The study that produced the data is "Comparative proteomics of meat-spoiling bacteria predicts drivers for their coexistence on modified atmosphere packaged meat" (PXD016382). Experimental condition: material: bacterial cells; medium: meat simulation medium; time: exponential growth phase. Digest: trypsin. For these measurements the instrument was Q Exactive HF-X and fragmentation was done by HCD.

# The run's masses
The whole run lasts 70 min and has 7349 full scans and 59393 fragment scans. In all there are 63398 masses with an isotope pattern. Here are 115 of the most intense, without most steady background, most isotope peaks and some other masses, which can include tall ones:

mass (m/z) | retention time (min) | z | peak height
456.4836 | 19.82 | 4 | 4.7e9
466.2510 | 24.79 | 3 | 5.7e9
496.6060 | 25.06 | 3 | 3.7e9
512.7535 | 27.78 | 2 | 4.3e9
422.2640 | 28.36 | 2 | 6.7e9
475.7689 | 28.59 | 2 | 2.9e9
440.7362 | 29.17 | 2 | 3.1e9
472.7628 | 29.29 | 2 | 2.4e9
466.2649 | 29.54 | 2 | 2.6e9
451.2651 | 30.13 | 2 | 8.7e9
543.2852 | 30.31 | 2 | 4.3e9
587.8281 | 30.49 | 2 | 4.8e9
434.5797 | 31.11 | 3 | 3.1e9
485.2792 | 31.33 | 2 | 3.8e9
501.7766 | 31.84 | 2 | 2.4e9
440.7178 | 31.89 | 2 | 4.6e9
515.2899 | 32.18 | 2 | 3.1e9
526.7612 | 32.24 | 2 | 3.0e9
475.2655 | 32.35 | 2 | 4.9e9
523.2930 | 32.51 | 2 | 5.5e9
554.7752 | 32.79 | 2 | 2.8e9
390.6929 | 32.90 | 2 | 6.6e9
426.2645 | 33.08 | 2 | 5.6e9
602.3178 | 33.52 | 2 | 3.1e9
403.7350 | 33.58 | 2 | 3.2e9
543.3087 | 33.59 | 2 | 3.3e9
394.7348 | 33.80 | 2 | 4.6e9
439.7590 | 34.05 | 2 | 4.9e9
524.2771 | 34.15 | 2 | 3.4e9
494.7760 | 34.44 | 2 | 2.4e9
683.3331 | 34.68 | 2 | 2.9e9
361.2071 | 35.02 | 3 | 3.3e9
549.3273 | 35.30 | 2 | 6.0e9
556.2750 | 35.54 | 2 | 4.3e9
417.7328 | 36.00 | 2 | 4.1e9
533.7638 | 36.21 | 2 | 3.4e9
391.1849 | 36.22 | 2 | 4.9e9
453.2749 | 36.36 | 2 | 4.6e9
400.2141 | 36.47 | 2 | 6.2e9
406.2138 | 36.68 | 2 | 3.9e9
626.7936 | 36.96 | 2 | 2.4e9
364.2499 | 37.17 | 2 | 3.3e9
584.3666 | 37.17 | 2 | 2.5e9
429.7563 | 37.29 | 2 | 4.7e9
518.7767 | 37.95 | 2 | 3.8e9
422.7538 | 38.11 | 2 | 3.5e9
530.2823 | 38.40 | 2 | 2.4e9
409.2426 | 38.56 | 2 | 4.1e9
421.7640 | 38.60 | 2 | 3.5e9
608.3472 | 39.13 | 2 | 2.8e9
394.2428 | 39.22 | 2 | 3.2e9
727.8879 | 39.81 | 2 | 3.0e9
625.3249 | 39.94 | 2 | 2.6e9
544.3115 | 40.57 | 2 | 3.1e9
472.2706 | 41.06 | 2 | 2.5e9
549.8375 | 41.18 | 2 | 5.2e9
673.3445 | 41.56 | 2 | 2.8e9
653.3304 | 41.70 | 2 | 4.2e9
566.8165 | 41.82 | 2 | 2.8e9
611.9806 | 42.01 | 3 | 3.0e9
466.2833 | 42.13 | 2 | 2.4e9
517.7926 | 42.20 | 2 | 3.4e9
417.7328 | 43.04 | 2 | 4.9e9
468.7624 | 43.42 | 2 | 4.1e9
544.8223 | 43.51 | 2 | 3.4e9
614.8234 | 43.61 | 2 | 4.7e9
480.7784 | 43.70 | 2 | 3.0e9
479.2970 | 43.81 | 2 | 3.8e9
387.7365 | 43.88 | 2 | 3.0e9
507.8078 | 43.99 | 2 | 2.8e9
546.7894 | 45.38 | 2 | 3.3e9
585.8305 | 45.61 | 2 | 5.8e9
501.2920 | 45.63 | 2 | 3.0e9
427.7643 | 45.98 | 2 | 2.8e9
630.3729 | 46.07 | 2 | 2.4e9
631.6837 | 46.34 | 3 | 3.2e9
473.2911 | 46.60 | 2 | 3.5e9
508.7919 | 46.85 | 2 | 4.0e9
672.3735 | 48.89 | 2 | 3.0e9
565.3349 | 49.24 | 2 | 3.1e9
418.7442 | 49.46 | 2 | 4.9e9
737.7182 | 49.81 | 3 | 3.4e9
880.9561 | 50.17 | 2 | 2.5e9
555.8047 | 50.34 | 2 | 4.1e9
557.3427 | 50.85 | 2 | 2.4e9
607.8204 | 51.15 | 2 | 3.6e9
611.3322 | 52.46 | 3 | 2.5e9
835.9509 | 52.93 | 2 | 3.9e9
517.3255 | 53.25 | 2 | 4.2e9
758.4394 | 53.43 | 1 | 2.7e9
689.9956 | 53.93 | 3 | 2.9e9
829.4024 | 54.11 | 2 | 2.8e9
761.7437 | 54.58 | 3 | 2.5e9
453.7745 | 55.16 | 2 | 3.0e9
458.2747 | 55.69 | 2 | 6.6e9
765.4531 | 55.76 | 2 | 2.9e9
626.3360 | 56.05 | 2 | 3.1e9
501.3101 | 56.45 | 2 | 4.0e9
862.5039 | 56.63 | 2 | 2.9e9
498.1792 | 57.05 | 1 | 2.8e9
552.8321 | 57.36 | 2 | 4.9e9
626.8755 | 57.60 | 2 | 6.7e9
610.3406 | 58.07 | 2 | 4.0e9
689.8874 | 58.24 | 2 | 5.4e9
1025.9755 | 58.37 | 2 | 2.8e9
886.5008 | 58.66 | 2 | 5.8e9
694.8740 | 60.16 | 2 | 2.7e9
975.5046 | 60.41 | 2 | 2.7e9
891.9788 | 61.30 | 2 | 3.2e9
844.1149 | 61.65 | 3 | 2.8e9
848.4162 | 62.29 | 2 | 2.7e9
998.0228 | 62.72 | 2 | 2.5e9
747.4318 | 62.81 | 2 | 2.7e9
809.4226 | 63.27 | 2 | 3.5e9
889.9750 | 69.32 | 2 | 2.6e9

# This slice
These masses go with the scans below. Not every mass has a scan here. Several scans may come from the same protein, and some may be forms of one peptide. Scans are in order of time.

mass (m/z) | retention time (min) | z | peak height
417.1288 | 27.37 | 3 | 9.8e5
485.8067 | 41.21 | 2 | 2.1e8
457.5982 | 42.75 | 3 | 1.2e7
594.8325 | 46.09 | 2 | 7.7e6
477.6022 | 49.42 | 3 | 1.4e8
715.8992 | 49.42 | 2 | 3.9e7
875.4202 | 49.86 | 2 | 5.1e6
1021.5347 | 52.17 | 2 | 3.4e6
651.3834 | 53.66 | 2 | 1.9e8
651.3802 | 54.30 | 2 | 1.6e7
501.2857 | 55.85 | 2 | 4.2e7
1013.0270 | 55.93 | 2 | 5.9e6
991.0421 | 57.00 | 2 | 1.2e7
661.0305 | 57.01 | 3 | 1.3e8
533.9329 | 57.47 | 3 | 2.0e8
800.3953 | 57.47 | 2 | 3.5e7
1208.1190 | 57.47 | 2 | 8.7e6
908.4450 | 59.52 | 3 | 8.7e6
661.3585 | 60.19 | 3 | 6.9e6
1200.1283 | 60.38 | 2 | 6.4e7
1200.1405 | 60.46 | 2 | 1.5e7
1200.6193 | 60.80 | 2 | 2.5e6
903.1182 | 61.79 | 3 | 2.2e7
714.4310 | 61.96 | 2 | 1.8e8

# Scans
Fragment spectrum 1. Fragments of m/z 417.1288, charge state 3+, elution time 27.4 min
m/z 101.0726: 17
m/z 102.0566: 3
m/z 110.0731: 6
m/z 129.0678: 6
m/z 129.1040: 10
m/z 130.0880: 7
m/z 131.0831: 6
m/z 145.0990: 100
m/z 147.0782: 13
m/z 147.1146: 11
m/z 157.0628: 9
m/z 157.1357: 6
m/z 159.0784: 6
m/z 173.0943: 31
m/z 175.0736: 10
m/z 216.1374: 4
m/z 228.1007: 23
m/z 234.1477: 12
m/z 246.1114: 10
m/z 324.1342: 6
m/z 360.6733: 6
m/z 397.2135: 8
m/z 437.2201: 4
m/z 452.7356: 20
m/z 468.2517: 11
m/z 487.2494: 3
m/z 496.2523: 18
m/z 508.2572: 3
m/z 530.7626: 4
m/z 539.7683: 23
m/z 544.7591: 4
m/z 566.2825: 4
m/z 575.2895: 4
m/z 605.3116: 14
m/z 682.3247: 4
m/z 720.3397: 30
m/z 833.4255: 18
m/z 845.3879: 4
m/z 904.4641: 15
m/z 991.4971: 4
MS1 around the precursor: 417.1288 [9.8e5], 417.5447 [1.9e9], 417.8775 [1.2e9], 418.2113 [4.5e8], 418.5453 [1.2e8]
Marked peaks: nothing assigned
Shortlist: no reliable match

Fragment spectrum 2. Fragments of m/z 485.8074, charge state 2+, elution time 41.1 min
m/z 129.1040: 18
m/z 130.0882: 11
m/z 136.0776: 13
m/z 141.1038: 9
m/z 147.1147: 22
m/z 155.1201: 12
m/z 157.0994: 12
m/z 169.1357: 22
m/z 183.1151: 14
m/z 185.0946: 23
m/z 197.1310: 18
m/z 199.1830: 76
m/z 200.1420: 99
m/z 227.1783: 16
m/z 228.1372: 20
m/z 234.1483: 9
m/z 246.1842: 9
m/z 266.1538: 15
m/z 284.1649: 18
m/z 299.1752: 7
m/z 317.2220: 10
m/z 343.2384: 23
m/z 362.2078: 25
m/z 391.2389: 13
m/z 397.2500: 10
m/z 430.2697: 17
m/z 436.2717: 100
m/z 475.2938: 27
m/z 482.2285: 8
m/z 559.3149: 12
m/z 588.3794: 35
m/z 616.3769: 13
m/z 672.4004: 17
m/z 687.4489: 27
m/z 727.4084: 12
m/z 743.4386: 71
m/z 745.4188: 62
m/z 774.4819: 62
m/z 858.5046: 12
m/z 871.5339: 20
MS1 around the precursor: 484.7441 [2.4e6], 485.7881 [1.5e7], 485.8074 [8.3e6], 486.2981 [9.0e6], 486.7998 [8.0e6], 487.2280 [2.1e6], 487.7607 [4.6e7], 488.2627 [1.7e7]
Marked peaks: 129.1040 is y1-H2O | 130.0882 is y1-NH3 | 147.1147 is y1 | 157.0994 is internal PS-CO | 169.1357 is a2 | 185.0946 is internal PS | 197.1310 is b2 | 199.1830 is internal II-CO | 227.1783 is internal II | 234.1483 is y2 | 266.1538 is b3-H2O | 284.1649 is b3 | 362.2078 is y4 | 397.2500 is internal PSVI | 436.2717 is y9++ | 475.2938 is y5 | 588.3794 is y6 | 687.4489 is y7 | 774.4819 is y8 | 871.5339 is y9
Shortlist:
* VPSVIIGASK: near certain
Protein: Aldo/keto reductase (KIJ12_08035, A0A9Q3XTG4)
Further peaks fit a co-eluting peptide: NIAIESPVK (2+), giving 228.1372 is b2 | 246.1842 is y2 | 299.1752 is b3 | 343.2384 is y3 | 430.2697 is y4 | 559.3149 is y5 | 672.4004 is y6 | 743.4386 is y7

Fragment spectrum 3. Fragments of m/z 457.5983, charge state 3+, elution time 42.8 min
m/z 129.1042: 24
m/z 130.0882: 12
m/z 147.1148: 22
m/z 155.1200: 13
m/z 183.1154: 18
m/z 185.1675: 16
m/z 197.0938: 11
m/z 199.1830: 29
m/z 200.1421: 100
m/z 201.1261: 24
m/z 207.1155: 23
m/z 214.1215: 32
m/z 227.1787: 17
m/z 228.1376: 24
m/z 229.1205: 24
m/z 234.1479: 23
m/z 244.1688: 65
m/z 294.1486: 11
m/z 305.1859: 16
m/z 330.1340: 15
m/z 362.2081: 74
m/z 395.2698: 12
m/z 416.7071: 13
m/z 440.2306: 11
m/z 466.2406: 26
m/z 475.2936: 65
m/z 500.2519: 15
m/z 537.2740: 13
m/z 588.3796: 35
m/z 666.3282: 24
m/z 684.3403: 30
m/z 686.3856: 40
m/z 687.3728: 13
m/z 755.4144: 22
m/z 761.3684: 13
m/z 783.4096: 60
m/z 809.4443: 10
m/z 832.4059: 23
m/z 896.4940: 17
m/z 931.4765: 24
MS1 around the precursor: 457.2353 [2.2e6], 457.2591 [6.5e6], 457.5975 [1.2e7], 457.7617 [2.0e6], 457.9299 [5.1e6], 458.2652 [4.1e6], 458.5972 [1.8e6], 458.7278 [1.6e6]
Relative to scan 2, this peptide measures about 400.17 Da heavier. Shared peaks include scan 2's y1, y2, y4, y5 and y6. Moved by the same mass: scan 2's b3 to 684.3403 (b6 here).
Marked peaks: 129.1042 is y1-H2O | 130.0882 is y1-NH3 | 147.1148 is y1 | 234.1479 is y2 | 305.1859 is y3 | 362.2081 is y4 | 475.2936 is y5 | 500.2519 is b4 | 588.3796 is y6 | 666.3282 is b6-H2O | 684.3403 is b6 | 755.4144 is a7 | 783.4096 is b7 | 896.4940 is b8
Shortlist:
* DERVPSVIIGASK: near certain
Protein: Aldo/keto reductase (KIJ12_08035, A0A9Q3XTG4)

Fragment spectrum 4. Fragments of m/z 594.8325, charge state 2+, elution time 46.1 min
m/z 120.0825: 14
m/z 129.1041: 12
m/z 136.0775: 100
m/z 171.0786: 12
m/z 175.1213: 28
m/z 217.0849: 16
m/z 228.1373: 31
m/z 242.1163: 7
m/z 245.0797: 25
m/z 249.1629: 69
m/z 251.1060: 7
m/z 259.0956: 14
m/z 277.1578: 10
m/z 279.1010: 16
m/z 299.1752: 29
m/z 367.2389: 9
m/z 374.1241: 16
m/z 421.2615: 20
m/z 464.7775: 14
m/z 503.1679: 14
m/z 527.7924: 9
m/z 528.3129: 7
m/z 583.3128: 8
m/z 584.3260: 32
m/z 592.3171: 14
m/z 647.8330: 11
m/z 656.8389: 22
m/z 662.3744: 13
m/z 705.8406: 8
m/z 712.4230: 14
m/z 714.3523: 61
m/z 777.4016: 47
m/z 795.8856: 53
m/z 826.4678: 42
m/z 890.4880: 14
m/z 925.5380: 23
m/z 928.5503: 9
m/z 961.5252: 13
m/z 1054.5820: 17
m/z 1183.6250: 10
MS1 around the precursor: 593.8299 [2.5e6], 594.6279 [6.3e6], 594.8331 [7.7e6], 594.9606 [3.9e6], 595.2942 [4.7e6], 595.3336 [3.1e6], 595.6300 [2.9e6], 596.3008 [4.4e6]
Marked peaks: 175.1213 is y1 | 228.1373 is b2 | 299.1752 is b3 | 662.3744 is y6 | 777.4016 is y7 | 890.4880 is y8 | 961.5252 is y9
Shortlist:
* LNALN(deam)TIAMAR: near certain
Protein: Aldo/keto reductase (KIJ12_08035, A0A9Q3XTG4)

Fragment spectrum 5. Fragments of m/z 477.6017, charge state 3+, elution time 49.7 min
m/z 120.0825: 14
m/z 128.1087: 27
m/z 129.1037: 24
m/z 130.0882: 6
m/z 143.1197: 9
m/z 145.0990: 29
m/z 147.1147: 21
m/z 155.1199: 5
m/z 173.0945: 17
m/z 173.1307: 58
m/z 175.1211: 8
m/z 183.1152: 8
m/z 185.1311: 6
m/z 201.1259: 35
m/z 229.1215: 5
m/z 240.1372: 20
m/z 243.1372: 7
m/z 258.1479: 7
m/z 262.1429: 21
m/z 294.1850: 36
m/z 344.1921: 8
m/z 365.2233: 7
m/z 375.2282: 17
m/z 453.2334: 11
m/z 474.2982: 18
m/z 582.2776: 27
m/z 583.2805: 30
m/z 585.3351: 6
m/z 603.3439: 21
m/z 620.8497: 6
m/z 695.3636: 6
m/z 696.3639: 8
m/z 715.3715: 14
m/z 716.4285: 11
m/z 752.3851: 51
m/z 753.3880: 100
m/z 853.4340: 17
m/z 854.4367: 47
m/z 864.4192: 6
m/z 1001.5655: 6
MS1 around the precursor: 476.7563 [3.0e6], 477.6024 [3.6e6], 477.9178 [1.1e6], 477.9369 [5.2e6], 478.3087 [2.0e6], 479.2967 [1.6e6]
Marked peaks: 129.1037 is y1-H2O | 130.0882 is y1-NH3 | 145.0990 is a2 | 147.1147 is y1 | 173.0945 is b2 | 262.1429 is y2 | 375.2282 is y3 | 474.2982 is y4 | 585.3351 is b11++ | 603.3439 is y5 | 620.8497 is y11-H2O++ | 715.3715 is b7 | 716.4285 is y6 | 1001.5655 is y9
Shortlist:
* TAEKDGLLEVLDK: near certain
Protein: Aldo/keto reductase (KIJ12_08035, A0A9Q3XTG4)

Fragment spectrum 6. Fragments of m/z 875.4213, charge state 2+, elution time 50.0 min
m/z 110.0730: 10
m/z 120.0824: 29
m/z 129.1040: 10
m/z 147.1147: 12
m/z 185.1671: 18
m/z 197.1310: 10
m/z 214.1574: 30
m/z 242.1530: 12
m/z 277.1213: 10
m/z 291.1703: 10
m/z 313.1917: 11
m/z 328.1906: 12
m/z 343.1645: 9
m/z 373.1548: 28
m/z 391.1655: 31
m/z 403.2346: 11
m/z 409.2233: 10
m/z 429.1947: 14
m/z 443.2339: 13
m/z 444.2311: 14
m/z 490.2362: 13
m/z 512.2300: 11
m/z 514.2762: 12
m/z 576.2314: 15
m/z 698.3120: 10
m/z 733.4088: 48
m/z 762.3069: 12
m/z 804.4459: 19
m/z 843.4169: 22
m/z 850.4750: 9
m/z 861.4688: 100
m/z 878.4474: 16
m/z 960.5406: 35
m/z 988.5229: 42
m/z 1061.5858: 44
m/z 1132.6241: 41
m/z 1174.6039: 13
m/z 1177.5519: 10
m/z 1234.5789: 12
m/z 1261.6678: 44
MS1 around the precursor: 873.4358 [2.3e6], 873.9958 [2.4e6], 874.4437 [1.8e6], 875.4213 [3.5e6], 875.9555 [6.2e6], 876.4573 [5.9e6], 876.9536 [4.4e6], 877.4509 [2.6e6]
Marked peaks: 110.0730 is immonium H | 120.0824 is immonium F | 129.1040 is y1-H2O | 147.1147 is y1 | 291.1703 is y3 | 429.1947 is b4 | 512.2300 is b5-CH4SO | 576.2314 is b5 | 698.3120 is b6-CH4SO | 762.3069 is b6 | 843.4169 is precursor-CH4SO++ | 988.5229 is y10 | 1174.6039 is y11
Shortlist:
* AGYHM(ox)WPGPLGEFSGK: very likely
Protein: Aldo/keto reductase (KIJ12_08035, A0A9Q3XTG4)
Further peaks fit a co-eluting peptide: EFNVEATVGAPQVAYR (2+), giving 277.1213 is b2 | 391.1655 is b3 | 409.2233 is y3 | 490.2362 is b4 | 733.4088 is y6 | 804.4459 is y7 | 861.4688 is y8 | 960.5406 is y9 | 1061.5858 is y10 | 1132.6241 is y11 | 1261.6678 is y12

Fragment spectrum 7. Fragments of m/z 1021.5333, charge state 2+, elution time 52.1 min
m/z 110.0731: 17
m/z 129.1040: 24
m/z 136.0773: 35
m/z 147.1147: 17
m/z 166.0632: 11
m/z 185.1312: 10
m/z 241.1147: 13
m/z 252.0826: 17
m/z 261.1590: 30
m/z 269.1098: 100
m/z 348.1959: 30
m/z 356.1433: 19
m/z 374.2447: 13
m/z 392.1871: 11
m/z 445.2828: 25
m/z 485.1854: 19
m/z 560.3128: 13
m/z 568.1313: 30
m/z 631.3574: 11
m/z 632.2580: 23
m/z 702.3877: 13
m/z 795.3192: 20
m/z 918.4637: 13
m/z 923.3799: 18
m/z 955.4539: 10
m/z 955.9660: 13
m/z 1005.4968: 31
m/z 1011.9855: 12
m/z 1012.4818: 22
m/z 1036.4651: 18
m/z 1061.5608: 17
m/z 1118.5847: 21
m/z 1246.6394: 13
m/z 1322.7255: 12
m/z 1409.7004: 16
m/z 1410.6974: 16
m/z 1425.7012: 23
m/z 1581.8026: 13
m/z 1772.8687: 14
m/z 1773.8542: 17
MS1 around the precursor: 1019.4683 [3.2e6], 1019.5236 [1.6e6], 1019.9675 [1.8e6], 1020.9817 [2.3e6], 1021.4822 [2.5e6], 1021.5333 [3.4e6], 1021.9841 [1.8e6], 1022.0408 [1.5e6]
Marked peaks: 129.1040 is y1-H2O | 136.0773 is immonium Y | 147.1147 is y1 | 185.1312 is b2 | 348.1959 is b3 | 1061.5608 is y10 | 1410.6974 is b13 | 1425.7012 is y13 | 1581.8026 is y15
Shortlist:
* ALYIGVSNYTAEQTEAIAK: very likely
Protein: Aldo/keto reductase (KIJ12_08035, A0A9Q3XTG4)
Further peaks fit a co-eluting peptide: MHSEFYQLSSEAADALNK (2+), giving 261.1590 is y2 | 269.1098 is b2 | 356.1433 is b3 | 374.2447 is y3 | 445.2828 is y4 | 485.1854 is b4 | 560.3128 is y5 | 632.2580 is b5 | 702.3877 is y7 | 795.3192 is b6 | 918.4637 is y9 | 923.3799 is b7 | 1005.4968 is y10 | 1036.4651 is b8 | 1118.5847 is y11 | 1246.6394 is y12 | 1409.7004 is y13

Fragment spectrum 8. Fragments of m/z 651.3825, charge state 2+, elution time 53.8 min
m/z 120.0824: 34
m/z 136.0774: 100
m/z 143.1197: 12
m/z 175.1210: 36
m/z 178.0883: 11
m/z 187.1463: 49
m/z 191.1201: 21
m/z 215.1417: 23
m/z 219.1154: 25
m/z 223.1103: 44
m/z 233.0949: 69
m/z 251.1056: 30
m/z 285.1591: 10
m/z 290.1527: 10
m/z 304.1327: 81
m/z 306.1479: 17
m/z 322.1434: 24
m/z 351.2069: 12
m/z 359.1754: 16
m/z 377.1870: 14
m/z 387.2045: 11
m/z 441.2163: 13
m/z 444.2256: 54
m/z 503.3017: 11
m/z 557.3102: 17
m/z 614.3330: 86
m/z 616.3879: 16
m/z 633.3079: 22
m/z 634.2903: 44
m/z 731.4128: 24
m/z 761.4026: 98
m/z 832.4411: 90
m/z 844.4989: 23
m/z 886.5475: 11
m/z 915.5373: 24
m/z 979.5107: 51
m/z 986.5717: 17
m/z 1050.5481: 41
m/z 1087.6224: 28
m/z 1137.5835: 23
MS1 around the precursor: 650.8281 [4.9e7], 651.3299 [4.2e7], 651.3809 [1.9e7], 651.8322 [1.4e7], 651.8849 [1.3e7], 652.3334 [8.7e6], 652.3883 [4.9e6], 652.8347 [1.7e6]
Marked peaks: 175.1210 is y1 | 187.1463 is a2 | 215.1417 is b2 | 503.3017 is y4 | 616.3879 is y5 | 731.4128 is y6 | 844.4989 is y7 | 915.5373 is y8 | 986.5717 is y9 | 1087.6224 is y10
Shortlist:
* TLTAALDLSLQR: near certain
Protein: Aldo/keto reductase (KIJ12_08035, A0A9Q3XTG4)
Further peaks fit a co-eluting peptide: YSAFAFGLGPDR (2+), giving 251.1056 is b2 | 322.1434 is b3 | 387.2045 is y3 | 444.2256 is y4 | 557.3102 is y5 | 614.3330 is y6 | 761.4026 is y7 | 832.4411 is y8 | 979.5107 is y9 | 1050.5481 is y10 | 1137.5835 is y11

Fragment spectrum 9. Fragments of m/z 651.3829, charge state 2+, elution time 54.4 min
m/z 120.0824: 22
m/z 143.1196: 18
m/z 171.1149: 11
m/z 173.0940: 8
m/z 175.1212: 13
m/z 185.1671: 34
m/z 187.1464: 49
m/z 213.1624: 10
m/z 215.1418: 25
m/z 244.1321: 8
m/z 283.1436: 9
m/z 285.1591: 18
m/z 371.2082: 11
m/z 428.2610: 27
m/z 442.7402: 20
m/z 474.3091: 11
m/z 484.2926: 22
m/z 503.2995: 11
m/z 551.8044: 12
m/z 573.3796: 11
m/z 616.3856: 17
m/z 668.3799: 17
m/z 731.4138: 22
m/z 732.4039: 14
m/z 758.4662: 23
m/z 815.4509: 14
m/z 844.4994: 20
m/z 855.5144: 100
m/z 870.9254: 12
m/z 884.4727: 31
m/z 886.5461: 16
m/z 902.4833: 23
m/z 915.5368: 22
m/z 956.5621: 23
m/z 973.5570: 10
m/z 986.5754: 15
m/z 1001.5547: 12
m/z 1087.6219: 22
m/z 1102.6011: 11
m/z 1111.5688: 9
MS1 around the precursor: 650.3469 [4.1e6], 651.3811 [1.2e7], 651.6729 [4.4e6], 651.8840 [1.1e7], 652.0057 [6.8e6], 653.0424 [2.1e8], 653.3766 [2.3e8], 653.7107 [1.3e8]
Same precursor as scan 8. Shared peaks include that scan's y1, y4, y5, y6, y7, y8, y9 and y10.
Marked peaks: 175.1212 is y1 | 187.1464 is a2 | 215.1418 is b2 | 244.1321 is internal TAA | 503.2995 is y4 | 616.3856 is y5 | 731.4138 is y6 | 844.4994 is y7 | 915.5368 is y8 | 986.5754 is y9 | 1087.6219 is y10
Shortlist:
* TLTAALDLSLQR: near certain
Protein: Aldo/keto reductase (KIJ12_08035, A0A9Q3XTG4)

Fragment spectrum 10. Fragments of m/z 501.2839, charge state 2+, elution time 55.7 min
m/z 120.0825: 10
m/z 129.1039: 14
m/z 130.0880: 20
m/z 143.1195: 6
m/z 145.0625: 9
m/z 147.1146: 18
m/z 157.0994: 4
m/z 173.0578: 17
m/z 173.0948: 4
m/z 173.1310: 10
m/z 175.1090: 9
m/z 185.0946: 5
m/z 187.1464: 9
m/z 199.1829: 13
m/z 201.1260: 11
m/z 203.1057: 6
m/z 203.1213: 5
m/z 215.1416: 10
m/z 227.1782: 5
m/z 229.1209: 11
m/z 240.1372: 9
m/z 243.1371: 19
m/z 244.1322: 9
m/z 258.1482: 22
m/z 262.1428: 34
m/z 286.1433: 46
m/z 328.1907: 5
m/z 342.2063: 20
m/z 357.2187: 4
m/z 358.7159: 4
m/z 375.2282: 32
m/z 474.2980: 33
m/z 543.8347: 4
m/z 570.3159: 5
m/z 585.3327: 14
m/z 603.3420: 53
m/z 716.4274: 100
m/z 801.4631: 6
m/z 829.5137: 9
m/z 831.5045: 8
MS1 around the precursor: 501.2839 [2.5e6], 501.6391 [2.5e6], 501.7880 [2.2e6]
Compared with scan 5, this peptide measures about 429.23 Da lighter. The peaks in common include that scan's y1, y2, y3, y4, y5 and y6. Shifted by that mass: scan 5's b7 to 286.1433 (b3 here).
Marked peaks: 129.1039 is y1-H2O | 130.0880 is y1-NH3 | 145.0625 is a2 | 147.1146 is y1 | 173.0578 is b2 | 199.1829 is internal LL-CO | 201.1260 is internal EV-CO | 215.1416 is internal LE-CO | 227.1782 is internal LL | 229.1209 is internal EV | 243.1371 is internal LE | 244.1322 is y2-H2O | 258.1482 is a3 | 262.1428 is y2 | 286.1433 is b3 | 328.1907 is internal VLD | 342.2063 is internal LEV | 357.2187 is y3-H2O | 358.7159 is y6++ | 375.2282 is y3 | 474.2980 is y4 | 585.3327 is y5-H2O | 603.3420 is y5 | 716.4274 is y6 | 829.5137 is y7
Shortlist:
* DGLLEVLDK: near certain
Protein: Aldo/keto reductase (KIJ12_08035, A0A9Q3XTG4)

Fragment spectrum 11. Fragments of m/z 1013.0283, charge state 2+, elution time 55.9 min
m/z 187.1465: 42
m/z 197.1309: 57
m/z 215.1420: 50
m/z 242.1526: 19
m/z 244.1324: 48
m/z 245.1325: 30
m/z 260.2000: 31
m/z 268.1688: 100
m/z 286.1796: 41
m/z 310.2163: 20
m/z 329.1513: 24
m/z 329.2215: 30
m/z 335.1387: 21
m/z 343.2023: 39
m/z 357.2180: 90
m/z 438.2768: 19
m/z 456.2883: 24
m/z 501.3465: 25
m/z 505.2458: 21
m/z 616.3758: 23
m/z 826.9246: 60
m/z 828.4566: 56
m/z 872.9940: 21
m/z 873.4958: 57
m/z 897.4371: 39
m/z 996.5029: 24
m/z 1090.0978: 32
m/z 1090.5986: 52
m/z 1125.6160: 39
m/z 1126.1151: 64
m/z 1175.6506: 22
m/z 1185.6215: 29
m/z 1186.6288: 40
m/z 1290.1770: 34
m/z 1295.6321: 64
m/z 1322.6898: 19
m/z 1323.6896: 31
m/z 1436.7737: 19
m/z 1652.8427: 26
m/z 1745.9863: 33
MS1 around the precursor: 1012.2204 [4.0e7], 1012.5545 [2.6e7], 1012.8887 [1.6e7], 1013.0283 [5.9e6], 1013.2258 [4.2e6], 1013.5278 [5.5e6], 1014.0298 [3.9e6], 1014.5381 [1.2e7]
Marked peaks: 187.1465 is a2 | 197.1309 is b2-H2O | 215.1420 is b2 | 826.9246 is y14++ | 897.4371 is y7 | 996.5029 is y8 | 1295.6321 is y11 | 1652.8427 is y14
Shortlist:
* TLGTPFIGNQVSYNMLNR: very likely
Protein: Aldo/keto reductase (KIJ12_08035, A0A9Q3XTG4)

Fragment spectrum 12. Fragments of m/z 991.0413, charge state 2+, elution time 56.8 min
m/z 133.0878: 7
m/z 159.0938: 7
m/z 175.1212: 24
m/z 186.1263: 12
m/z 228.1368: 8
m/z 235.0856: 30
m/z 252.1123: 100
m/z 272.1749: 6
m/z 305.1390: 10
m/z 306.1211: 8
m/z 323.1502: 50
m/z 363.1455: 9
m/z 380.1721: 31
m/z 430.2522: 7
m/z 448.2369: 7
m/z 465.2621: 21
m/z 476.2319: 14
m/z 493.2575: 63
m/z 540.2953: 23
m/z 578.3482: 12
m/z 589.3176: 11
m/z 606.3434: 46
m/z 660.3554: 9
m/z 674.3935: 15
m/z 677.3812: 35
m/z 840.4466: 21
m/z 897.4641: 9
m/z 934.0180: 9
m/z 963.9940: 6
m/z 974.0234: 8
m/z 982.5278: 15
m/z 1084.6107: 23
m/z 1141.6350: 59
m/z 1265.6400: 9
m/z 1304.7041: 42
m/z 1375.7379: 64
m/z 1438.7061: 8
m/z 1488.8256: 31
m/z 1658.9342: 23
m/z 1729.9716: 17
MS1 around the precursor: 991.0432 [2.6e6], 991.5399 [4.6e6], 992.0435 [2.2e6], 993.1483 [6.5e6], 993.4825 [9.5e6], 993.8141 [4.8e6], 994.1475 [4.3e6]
Marked peaks: 175.1212 is y1 | 235.0856 is b2-NH3 | 252.1123 is b2 | 305.1390 is b3-H2O | 306.1211 is b3-NH3 | 323.1502 is b3 | 363.1455 is b4-NH3 | 380.1721 is b4 | 465.2621 is a5 | 476.2319 is b5-NH3 | 493.2575 is b5 | 578.3482 is a6 | 589.3176 is b6-NH3 | 606.3434 is b6 | 660.3554 is b7-NH3 | 674.3935 is y6 | 677.3812 is b7 | 840.4466 is b8 | 897.4641 is b9 | 934.0180 is y18++ | 982.5278 is precursor-NH3++ | 1084.6107 is y10 | 1141.6350 is y11 | 1304.7041 is y12 | 1375.7379 is y13 | 1488.8256 is y14 | 1658.9342 is y16 | 1729.9716 is y17
Shortlist:
* NHAGLIAYGPLAEGLLTDR: near certain
Protein: Aldo/keto reductase (KIJ12_08035, A0A9Q3XTG4)

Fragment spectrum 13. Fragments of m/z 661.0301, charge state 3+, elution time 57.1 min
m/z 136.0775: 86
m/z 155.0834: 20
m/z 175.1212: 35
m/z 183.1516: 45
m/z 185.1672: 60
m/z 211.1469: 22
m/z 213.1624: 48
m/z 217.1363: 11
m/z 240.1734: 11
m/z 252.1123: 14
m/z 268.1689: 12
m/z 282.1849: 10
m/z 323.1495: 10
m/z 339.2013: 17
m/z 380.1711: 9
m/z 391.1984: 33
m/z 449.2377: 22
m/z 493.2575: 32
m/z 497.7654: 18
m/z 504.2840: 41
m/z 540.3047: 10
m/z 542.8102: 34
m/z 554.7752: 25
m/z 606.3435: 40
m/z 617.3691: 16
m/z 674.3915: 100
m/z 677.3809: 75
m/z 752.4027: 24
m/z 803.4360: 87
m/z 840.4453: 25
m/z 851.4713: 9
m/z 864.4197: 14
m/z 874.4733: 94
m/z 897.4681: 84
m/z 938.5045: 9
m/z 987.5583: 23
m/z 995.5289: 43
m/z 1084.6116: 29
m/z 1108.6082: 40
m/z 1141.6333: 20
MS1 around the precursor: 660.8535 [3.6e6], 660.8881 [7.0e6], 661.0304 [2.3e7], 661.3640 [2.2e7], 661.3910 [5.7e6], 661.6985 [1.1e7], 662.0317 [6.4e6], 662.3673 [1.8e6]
The same neutral mass as scan 12, in a different charge state and at about the same time. Recurring here: scan 12's b6, b7, b8, b9, y1, y6, y10 and y11.
Marked peaks: 136.0775 is immonium Y | 155.0834 is internal GP | 175.1212 is y1 | 183.1516 is internal PL-CO | 211.1469 is internal PL | 252.1123 is b2 | 268.1689 is internal GPL | 282.1849 is internal PLA | 323.1495 is b3 | 380.1711 is b4 | 391.1984 is y3 | 449.2377 is b9++ | 493.2575 is b5 | 497.7654 is b10++ | 504.2840 is y4 | 542.8102 is y10++ | 606.3435 is b6 | 617.3691 is y5 | 674.3915 is y6 | 677.3809 is b7 | 803.4360 is y7 | 840.4453 is b8 | 874.4733 is y8 | 897.4681 is b9 | 987.5583 is y9 | 1084.6116 is y10 | 1141.6333 is y11
Shortlist:
* NHAGLIAYGPLAEGLLTDR: near certain
Protein: Aldo/keto reductase (KIJ12_08035, A0A9Q3XTG4)
Further peaks fit a co-eluting peptide: LVIGSVTEFVTR (2+), giving 213.1624 is b2 | 752.4027 is y6 | 851.4713 is y7 | 938.5045 is y8 | 995.5289 is y9 | 1108.6082 is y10

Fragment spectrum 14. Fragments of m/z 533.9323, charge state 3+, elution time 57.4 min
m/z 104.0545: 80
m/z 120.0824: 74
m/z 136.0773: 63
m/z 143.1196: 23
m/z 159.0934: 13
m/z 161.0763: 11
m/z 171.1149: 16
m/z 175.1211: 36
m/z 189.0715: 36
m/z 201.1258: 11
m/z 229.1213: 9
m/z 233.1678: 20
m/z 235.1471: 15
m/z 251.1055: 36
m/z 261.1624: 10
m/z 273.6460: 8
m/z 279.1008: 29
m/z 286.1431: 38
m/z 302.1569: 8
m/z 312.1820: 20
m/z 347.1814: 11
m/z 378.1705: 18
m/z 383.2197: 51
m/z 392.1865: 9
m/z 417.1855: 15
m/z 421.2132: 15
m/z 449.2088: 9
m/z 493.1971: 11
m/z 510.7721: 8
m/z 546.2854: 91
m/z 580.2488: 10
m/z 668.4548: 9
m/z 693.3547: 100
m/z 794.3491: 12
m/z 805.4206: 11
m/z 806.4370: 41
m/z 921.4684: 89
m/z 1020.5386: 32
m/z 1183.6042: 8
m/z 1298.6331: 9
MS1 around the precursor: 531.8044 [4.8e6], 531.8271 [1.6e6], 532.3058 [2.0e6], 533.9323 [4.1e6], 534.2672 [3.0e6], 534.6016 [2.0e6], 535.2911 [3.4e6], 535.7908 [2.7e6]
Marked peaks: 104.0545 is immonium M | 120.0824 is immonium F | 136.0773 is immonium Y | 143.1196 is internal GL-CO | 161.0763 is a2 | 171.1149 is internal GL | 175.1211 is y1 | 189.0715 is b2 | 201.1258 is internal LD-CO | 229.1213 is internal LD | 233.1678 is internal IF-CO | 251.1055 is internal DY-CO | 261.1624 is internal IF | 273.6460 is y4++ | 279.1008 is internal DY | 286.1431 is internal GLD | 302.1569 is b3 | 312.1820 is y2 | 347.1814 is y5++ | 378.1705 is internal DYV | 383.2197 is y3 | 392.1865 is internal LDY | 417.1855 is b4 | 449.2088 is internal GLDY | 493.1971 is internal DYVD | 510.7721 is y8++ | 546.2854 is y4 | 580.2488 is b5 | 693.3547 is y5 | 794.3491 is b7 | 806.4370 is y6 | 921.4684 is y7 | 1020.5386 is y8 | 1183.6042 is y9 | 1298.6331 is y10
Shortlist:
* MGLDYVDIFYAHR: near certain
Protein: Aldo/keto reductase (KIJ12_08035, A0A9Q3XTG4)

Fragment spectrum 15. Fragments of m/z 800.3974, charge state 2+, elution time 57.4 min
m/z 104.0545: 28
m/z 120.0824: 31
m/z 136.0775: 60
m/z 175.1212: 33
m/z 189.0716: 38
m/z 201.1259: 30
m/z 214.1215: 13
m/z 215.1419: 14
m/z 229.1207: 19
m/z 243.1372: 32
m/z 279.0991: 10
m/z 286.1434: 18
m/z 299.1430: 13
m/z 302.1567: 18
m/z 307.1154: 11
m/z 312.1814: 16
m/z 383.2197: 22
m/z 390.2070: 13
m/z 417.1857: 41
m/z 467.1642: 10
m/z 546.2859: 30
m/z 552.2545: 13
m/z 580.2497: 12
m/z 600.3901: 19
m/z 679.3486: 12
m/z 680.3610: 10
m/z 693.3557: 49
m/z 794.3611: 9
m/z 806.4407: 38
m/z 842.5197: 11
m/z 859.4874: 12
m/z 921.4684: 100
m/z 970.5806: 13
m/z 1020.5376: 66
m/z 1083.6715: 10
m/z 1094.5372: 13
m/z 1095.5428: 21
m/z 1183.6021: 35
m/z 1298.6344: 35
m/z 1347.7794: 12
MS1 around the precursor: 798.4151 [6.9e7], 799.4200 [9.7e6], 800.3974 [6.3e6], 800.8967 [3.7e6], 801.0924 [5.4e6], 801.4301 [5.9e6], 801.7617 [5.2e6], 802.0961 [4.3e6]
The same neutral mass as scan 14, at another charge and at about the same time. Recurring here: scan 14's y3, y4, y5, y6, y7, y8, y9 and y10.
Marked peaks: 104.0545 is immonium M | 120.0824 is immonium F | 136.0775 is immonium Y | 175.1212 is y1 | 189.0716 is b2 | 279.0991 is internal DY | 286.1434 is internal GLD | 302.1567 is b3 | 312.1814 is y2 | 383.2197 is y3 | 417.1857 is b4 | 546.2859 is y4 | 552.2545 is a5 | 580.2497 is b5 | 693.3557 is y5 | 806.4407 is y6 | 921.4684 is y7 | 1020.5376 is y8 | 1183.6021 is y9 | 1298.6344 is y10
Shortlist:
* MGLDYVDIFYAHR: near certain
Protein: Aldo/keto reductase (KIJ12_08035, A0A9Q3XTG4)
Further peaks fit a co-eluting peptide: EVYYEANAITYLQELPSIKR (3+), giving 229.1207 is b2 | 600.3901 is y5 | 842.5197 is y7 | 970.5806 is y8 | 1083.6715 is y9 | 1347.7794 is y11

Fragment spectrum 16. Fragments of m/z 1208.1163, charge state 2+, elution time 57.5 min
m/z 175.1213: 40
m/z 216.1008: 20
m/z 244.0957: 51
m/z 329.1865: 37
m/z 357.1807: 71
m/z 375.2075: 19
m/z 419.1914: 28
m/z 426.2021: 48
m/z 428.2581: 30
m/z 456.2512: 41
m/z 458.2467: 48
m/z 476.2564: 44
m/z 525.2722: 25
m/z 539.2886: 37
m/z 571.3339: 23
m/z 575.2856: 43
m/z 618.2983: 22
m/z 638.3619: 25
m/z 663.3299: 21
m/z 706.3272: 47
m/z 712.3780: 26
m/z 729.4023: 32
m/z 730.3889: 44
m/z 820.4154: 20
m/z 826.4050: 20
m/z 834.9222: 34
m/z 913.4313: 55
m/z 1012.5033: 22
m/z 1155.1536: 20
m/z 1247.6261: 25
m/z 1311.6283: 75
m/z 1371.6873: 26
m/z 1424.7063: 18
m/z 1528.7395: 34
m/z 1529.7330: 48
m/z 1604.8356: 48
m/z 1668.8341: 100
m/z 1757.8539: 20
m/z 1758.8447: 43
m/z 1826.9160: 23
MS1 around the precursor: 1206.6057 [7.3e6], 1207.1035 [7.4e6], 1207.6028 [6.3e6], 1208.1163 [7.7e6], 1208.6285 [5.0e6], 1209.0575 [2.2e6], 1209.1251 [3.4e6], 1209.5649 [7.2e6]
Marked peaks: 175.1213 is y1 | 216.1008 is internal NT | 329.1865 is internal NTL | 375.2075 is b3 | 458.2467 is b4-H2O | 476.2564 is b4 | 571.3339 is b5-H2O | 663.3299 is y5 | 729.4023 is b7-H2O | 730.3889 is b7-NH3 | 826.4050 is y14-NH3++ | 834.9222 is y14++ | 913.4313 is y7 | 1012.5033 is y8 | 1247.6261 is y11-CH4SO | 1311.6283 is y11 | 1424.7063 is y12 | 1604.8356 is y14-CH4SO | 1668.8341 is y14 | 1826.9160 is y16
Shortlist:
* IFNTLGTPFIGNQVSYNM(ox)LNR: very likely
Protein: Aldo/keto reductase (KIJ12_08035, A0A9Q3XTG4)

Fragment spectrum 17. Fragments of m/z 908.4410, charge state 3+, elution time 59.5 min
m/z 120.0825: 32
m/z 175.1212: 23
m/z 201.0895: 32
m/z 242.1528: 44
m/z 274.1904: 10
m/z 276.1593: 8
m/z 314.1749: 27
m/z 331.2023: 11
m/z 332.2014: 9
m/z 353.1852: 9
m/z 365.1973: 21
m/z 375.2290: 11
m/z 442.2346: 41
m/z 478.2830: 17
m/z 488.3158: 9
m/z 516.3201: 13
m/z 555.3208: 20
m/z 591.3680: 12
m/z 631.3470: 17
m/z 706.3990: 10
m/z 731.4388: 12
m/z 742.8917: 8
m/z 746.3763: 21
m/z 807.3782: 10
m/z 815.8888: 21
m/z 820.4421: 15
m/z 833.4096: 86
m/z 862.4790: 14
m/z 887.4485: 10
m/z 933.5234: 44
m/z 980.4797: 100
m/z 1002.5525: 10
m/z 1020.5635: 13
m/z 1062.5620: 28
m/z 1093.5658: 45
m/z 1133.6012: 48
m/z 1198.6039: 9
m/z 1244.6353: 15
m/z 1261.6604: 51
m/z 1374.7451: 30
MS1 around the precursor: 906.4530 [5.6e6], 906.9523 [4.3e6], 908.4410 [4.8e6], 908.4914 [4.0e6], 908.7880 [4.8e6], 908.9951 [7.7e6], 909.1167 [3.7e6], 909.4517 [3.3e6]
Marked peaks: 120.0825 is immonium F | 175.1212 is y1 | 274.1904 is y2 | 365.1973 is b3 | 478.2830 is b4 | 516.3201 is y4 | 591.3680 is b5 | 631.3470 is y5 | 706.3990 is b6 | 746.3763 is y6 | 807.3782 is b14-NH3++ | 815.8888 is b14++ | 820.4421 is b7 | 833.4096 is y7 | 933.5234 is b8 | 980.4797 is y8 | 1002.5525 is b9-H2O | 1020.5635 is b9 | 1093.5658 is y9
Shortlist:
* INHLLDNLSFSDNM(ox)LFSDDELVR: very likely
Protein: Aldo/keto reductase (KIJ12_08035, A0A9Q3XTG4)
Further peaks fit a co-eluting peptide: AELQIQAEAMTAALVEK (2+), giving 201.0895 is b2 | 276.1593 is y2 | 314.1749 is b3 | 375.2290 is y3 | 442.2346 is b4 | 488.3158 is y4 | 555.3208 is b5 | 731.4388 is y7 | 862.4790 is y8 | 1062.5620 is y10 | 1133.6012 is y11 | 1261.6604 is y12 | 1374.7451 is y13

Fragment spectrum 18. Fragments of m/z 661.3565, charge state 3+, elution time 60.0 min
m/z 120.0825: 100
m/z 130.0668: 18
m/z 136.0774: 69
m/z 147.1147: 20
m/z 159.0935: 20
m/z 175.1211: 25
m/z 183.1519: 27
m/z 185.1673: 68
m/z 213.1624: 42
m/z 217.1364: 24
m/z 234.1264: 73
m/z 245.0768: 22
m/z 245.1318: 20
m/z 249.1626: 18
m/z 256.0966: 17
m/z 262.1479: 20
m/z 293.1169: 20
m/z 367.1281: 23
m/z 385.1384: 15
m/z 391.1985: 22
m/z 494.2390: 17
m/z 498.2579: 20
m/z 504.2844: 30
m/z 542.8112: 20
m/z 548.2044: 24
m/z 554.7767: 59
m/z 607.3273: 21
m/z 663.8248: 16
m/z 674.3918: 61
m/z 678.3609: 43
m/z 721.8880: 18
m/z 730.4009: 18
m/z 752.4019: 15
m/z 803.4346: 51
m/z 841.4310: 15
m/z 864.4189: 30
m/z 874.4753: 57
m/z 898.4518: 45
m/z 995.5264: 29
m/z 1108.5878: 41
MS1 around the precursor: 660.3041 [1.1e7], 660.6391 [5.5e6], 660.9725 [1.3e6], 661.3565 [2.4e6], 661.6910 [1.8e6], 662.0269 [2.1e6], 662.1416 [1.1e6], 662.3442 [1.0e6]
Compared with scan 13, this peptide measures about 0.98 Da heavier. Shared peaks include scan 13's y1, y3, y4, y6, y7, y8 and y10++. Moved by the same mass: that scan's b5 to 494.2390, b6 to 607.3273, b7 to 678.3609, b8 to 841.4310, b9 to 898.4518.
Marked peaks: 136.0774 is immonium Y | 175.1211 is y1 | 391.1985 is y3 | 494.2390 is b5 | 498.2579 is b10++ | 504.2844 is y4 | 542.8112 is y10++ | 607.3273 is b6 | 674.3918 is y6 | 678.3609 is b7 | 803.4346 is y7 | 841.4310 is b8 | 874.4753 is y8 | 898.4518 is b9 | 1108.5878 is b11
Shortlist:
* N(deam)HAGLIAYGPLAEGLLTDR: very likely
Protein: Aldo/keto reductase (KIJ12_08035, A0A9Q3XTG4)

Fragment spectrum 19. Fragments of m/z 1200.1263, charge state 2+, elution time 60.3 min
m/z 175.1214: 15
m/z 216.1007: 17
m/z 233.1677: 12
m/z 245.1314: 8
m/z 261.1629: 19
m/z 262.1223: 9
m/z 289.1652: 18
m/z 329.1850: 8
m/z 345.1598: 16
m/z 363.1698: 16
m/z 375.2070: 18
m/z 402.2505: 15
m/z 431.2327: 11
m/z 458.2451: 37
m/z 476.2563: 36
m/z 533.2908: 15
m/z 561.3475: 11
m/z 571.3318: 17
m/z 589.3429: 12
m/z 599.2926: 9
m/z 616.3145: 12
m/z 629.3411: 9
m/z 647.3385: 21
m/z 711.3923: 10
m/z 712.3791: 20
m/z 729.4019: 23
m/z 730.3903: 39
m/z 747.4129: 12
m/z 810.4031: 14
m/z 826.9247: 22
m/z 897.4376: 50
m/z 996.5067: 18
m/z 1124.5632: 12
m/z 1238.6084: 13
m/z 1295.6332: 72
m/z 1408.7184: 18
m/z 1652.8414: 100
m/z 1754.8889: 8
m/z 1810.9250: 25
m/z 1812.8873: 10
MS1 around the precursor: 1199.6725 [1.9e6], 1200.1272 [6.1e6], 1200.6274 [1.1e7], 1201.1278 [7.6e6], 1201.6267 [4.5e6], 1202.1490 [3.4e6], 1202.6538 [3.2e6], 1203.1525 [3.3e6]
Compared with scan 16, this peptide measures about 15.98 Da lighter. The peaks in common include that scan's b3, b4 and y1. Shifted by that mass: scan 16's y5 to 647.3385, y7 to 897.4376, y8 to 996.5067, y11 to 1295.6332, y12 to 1408.7184.
Marked peaks: 175.1214 is y1 | 216.1007 is internal NT | 233.1677 is a2 | 245.1314 is internal PF | 261.1629 is b2 | 262.1223 is internal FN | 289.1652 is y2 | 329.1850 is internal NTL | 345.1598 is internal FNT-H2O | 363.1698 is internal FNT | 375.2070 is b3 | 402.2505 is y3 | 458.2451 is b4-H2O | 476.2563 is b4 | 533.2908 is y4 | 561.3475 is a5 | 571.3318 is b5-H2O | 589.3429 is b5 | 629.3411 is b6-NH3 | 647.3385 is y5 | 729.4019 is b7-H2O | 730.3903 is b7-NH3 | 747.4129 is b7 | 810.4031 is y6 | 826.9247 is y14++ | 897.4376 is y7 | 996.5067 is y8 | 1124.5632 is y9 | 1238.6084 is y10 | 1295.6332 is y11 | 1408.7184 is y12 | 1652.8414 is y14 | 1810.9250 is y16
Shortlist:
* IFNTLGTPFIGNQVSYNMLNR: near certain
Protein: Aldo/keto reductase (KIJ12_08035, A0A9Q3XTG4)

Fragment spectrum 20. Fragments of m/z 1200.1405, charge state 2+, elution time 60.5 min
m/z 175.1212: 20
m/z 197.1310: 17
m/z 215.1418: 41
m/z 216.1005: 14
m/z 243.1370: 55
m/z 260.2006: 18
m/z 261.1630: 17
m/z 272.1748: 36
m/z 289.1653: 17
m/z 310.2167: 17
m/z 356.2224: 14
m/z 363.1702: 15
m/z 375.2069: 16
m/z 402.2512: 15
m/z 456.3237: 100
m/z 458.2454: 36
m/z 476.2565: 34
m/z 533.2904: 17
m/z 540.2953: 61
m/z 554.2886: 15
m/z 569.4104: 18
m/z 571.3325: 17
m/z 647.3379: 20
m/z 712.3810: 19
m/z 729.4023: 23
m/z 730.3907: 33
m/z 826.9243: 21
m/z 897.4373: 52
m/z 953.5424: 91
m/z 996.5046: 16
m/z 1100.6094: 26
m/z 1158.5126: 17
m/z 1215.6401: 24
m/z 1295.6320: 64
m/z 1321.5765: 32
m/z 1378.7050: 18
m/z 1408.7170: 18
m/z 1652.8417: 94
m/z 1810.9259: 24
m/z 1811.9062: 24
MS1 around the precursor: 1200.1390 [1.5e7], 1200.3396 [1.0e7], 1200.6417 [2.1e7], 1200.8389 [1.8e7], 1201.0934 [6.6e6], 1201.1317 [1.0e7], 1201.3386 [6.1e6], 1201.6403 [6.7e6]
The same precursor as scan 19 and at about the same time. The peaks in common include that scan's y5, y7, y8, y11, y12, y14, y14++ and y16.
Marked peaks: 175.1212 is y1 | 197.1310 is internal TL-H2O | 215.1418 is internal TL | 216.1005 is internal NT | 261.1630 is b2 | 289.1653 is y2 | 363.1702 is internal FNT | 375.2069 is b3 | 402.2512 is y3 | 458.2454 is b4-H2O | 476.2565 is b4 | 533.2904 is y4 | 571.3325 is b5-H2O | 647.3379 is y5 | 729.4023 is b7-H2O | 730.3907 is b7-NH3 | 826.9243 is y14++ | 897.4373 is y7 | 996.5046 is y8 | 1295.6320 is y11 | 1408.7170 is y12 | 1652.8417 is y14 | 1810.9259 is y16
Shortlist:
* IFNTLGTPFIGNQVSYNMLNR: very likely
Protein: Aldo/keto reductase (KIJ12_08035, A0A9Q3XTG4)

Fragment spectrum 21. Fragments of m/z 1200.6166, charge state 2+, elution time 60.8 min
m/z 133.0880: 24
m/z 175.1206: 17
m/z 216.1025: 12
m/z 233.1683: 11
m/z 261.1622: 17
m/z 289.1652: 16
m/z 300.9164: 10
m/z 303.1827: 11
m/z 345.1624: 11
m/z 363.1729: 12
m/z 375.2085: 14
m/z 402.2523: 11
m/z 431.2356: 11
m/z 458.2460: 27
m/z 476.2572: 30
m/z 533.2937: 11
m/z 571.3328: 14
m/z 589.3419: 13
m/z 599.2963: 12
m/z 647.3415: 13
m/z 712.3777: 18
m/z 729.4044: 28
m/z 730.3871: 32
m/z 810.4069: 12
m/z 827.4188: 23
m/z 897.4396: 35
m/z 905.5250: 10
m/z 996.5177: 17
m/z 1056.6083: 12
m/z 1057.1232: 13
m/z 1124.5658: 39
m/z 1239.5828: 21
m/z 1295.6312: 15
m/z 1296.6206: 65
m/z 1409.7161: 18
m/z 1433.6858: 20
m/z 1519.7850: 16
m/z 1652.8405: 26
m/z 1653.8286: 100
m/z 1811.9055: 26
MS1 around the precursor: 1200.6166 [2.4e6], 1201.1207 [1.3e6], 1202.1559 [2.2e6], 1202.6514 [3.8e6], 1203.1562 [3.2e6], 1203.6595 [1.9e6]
Compared with scan 20, the neutral mass is about 0.95 Da heavier. Recurring here: that scan's b4, y1, y2, y3, y4, y5, y7 and y8. Shifted by that mass, divided by the ion's charge: that scan's y14 to 1653.8286, y14++ to 827.4188, y16 to 1811.9055.
Marked peaks: 175.1206 is y1 | 216.1025 is internal NT | 233.1683 is a2 | 261.1622 is b2 | 289.1652 is y2 | 345.1624 is internal FNT-H2O | 363.1729 is internal FNT | 375.2085 is b3 | 402.2523 is y3 | 458.2460 is b4-H2O | 476.2572 is b4 | 533.2937 is y4 | 571.3328 is b5-H2O | 589.3419 is b5 | 647.3415 is y5 | 729.4044 is b7-H2O | 730.3871 is b7-NH3 | 810.4069 is y6 | 827.4188 is y14++ | 897.4396 is y7 | 996.5177 is y8 | 1124.5658 is y9 | 1239.5828 is y10 | 1296.6206 is y11 | 1409.7161 is y12 | 1653.8286 is y14 | 1811.9055 is y16
Shortlist:
* IFNTLGTPFIGN(deam)QVSYNMLNR: near certain
Protein: Aldo/keto reductase (KIJ12_08035, A0A9Q3XTG4)

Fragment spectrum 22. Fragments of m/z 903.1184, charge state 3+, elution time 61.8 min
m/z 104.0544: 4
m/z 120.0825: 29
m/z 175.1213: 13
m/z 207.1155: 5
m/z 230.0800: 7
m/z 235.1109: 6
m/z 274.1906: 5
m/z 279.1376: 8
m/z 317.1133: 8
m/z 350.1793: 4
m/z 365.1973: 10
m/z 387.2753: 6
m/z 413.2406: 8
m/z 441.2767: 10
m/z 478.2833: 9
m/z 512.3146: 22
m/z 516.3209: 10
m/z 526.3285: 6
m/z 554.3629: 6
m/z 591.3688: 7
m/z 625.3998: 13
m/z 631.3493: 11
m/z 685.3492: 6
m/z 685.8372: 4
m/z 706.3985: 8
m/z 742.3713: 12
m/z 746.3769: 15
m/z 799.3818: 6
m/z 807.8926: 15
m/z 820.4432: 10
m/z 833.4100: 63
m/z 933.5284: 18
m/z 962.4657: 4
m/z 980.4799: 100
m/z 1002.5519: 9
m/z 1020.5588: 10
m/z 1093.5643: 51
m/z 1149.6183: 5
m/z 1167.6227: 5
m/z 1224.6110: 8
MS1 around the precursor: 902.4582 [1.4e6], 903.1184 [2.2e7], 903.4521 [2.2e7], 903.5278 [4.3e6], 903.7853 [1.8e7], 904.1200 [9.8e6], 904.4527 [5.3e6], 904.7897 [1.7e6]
Compared with scan 17, the neutral mass is about 15.97 Da lighter. Shared peaks include that scan's y1, y2, y4, y5, y6, y7, y8 and y9. Moved by the same mass, divided by the ion's charge: that scan's b14++ to 807.8926.
Marked peaks: 104.0544 is immonium M | 120.0825 is immonium F | 175.1213 is y1 | 207.1155 is internal SF-CO | 230.0800 is internal DN | 235.1109 is internal SF | 274.1906 is y2 | 317.1133 is internal SDN | 365.1973 is b3 | 387.2753 is y3 | 478.2833 is b4 | 516.3209 is y4 | 591.3688 is b5 | 631.3493 is y5 | 685.3492 is b12++ | 706.3985 is b6 | 742.3713 is b13++ | 746.3769 is y6 | 799.3818 is b14-NH3++ | 807.8926 is b14++ | 820.4432 is b7 | 833.4100 is y7 | 933.5284 is b8 | 962.4657 is y8-H2O | 980.4799 is y8 | 1002.5519 is b9-H2O | 1020.5588 is b9 | 1093.5643 is y9 | 1149.6183 is b10-H2O | 1167.6227 is b10 | 1224.6110 is y10
Shortlist:
* INHLLDNLSFSDNMLFSDDELVR: near certain
Protein: Aldo/keto reductase (KIJ12_08035, A0A9Q3XTG4)

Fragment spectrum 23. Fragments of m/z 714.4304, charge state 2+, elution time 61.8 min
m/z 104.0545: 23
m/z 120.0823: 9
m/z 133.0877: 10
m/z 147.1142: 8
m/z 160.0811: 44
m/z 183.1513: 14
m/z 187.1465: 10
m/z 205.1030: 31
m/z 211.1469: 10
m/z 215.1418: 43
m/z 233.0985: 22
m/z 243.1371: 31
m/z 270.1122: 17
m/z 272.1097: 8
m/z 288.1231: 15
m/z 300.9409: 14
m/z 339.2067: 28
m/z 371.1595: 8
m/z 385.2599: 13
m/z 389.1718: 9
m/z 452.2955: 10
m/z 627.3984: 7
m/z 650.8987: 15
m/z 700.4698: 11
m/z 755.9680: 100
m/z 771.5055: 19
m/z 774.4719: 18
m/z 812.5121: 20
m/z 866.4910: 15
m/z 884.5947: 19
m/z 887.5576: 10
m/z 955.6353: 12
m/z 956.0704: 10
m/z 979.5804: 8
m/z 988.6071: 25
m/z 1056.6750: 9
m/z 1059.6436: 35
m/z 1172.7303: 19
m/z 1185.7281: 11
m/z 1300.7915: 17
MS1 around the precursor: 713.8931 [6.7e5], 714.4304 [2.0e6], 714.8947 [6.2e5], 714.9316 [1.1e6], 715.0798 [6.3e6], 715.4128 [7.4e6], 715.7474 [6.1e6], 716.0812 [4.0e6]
Marked peaks: 147.1142 is y1 | 215.1418 is a2 | 243.1371 is b2 | 700.4698 is y6 | 771.5055 is y7 | 884.5947 is y8 | 955.6353 is y9 | 1056.6750 is y10 | 1185.7281 is y11
Shortlist:
* LEETALALDLLVK: near certain
Protein: Aldo/keto reductase (KIJ12_08035, A0A9Q3XTG4)
Further peaks fit a co-eluting peptide: MTGTEIPIQIATLFNKPIR (3+), giving 233.0985 is b2 | 385.2599 is y3 | 627.3984 is y5 | 774.4719 is y6 | 887.5576 is y7 | 988.6071 is y8 | 1059.6436 is y9 | 1172.7303 is y10 | 1300.7915 is y11

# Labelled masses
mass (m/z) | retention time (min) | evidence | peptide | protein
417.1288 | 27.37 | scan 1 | unlabelled | -
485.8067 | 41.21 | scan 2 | VPSVIIGASK | Aldo/keto reductase (A0A9Q3XTG4)
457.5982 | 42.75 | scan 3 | DERVPSVIIGASK | Aldo/keto reductase (A0A9Q3XTG4)
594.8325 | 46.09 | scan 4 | LNALN(deam)TIAMAR | Aldo/keto reductase (A0A9Q3XTG4)
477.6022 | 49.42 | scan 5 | TAEKDGLLEVLDK | Aldo/keto reductase (A0A9Q3XTG4)
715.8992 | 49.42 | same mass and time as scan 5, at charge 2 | TAEKDGLLEVLDK | Aldo/keto reductase (A0A9Q3XTG4)
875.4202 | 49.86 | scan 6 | AGYHM(ox)WPGPLGEFSGK | Aldo/keto reductase (A0A9Q3XTG4)
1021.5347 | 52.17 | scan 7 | ALYIGVSNYTAEQTEAIAK | Aldo/keto reductase (A0A9Q3XTG4)
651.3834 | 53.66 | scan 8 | TLTAALDLSLQR | Aldo/keto reductase (A0A9Q3XTG4)
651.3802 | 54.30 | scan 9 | TLTAALDLSLQR | Aldo/keto reductase (A0A9Q3XTG4)
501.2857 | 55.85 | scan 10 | DGLLEVLDK | Aldo/keto reductase (A0A9Q3XTG4)
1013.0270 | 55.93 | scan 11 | TLGTPFIGNQVSYNMLNR | Aldo/keto reductase (A0A9Q3XTG4)
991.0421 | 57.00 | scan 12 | NHAGLIAYGPLAEGLLTDR | Aldo/keto reductase (A0A9Q3XTG4)
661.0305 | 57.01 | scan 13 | NHAGLIAYGPLAEGLLTDR | Aldo/keto reductase (A0A9Q3XTG4)
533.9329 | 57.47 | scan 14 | MGLDYVDIFYAHR | Aldo/keto reductase (A0A9Q3XTG4)
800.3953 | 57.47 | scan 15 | MGLDYVDIFYAHR | Aldo/keto reductase (A0A9Q3XTG4)
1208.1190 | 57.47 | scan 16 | IFNTLGTPFIGNQVSYNM(ox)LNR | Aldo/keto reductase (A0A9Q3XTG4)
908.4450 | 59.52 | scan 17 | INHLLDNLSFSDNM(ox)LFSDDELVR | Aldo/keto reductase (A0A9Q3XTG4)
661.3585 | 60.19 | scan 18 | N(deam)HAGLIAYGPLAEGLLTDR | Aldo/keto reductase (A0A9Q3XTG4)
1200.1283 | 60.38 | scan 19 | IFNTLGTPFIGNQVSYNMLNR | Aldo/keto reductase (A0A9Q3XTG4)
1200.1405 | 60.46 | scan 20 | IFNTLGTPFIGNQVSYNMLNR | Aldo/keto reductase (A0A9Q3XTG4)
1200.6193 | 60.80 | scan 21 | IFNTLGTPFIGN(deam)QVSYNMLNR | Aldo/keto reductase (A0A9Q3XTG4)
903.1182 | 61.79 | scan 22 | INHLLDNLSFSDNMLFSDDELVR | Aldo/keto reductase (A0A9Q3XTG4)
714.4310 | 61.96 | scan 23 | LEETALALDLLVK | Aldo/keto reductase (A0A9Q3XTG4)

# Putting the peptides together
- Scans 2, 3, 4, 5, 6, 7, 8, 9, 10, 11, 12, 13, 14, 15, 16, 17, 18, 19, 20, 21, 22 and 23: 14 peptides of Aldo/keto reductase (KIJ12_08035, A0A9Q3XTG4). These scans cover residues 98-113, 115-139, 146-158, 162-233, 263-273 and 288-323 of its 330 residues.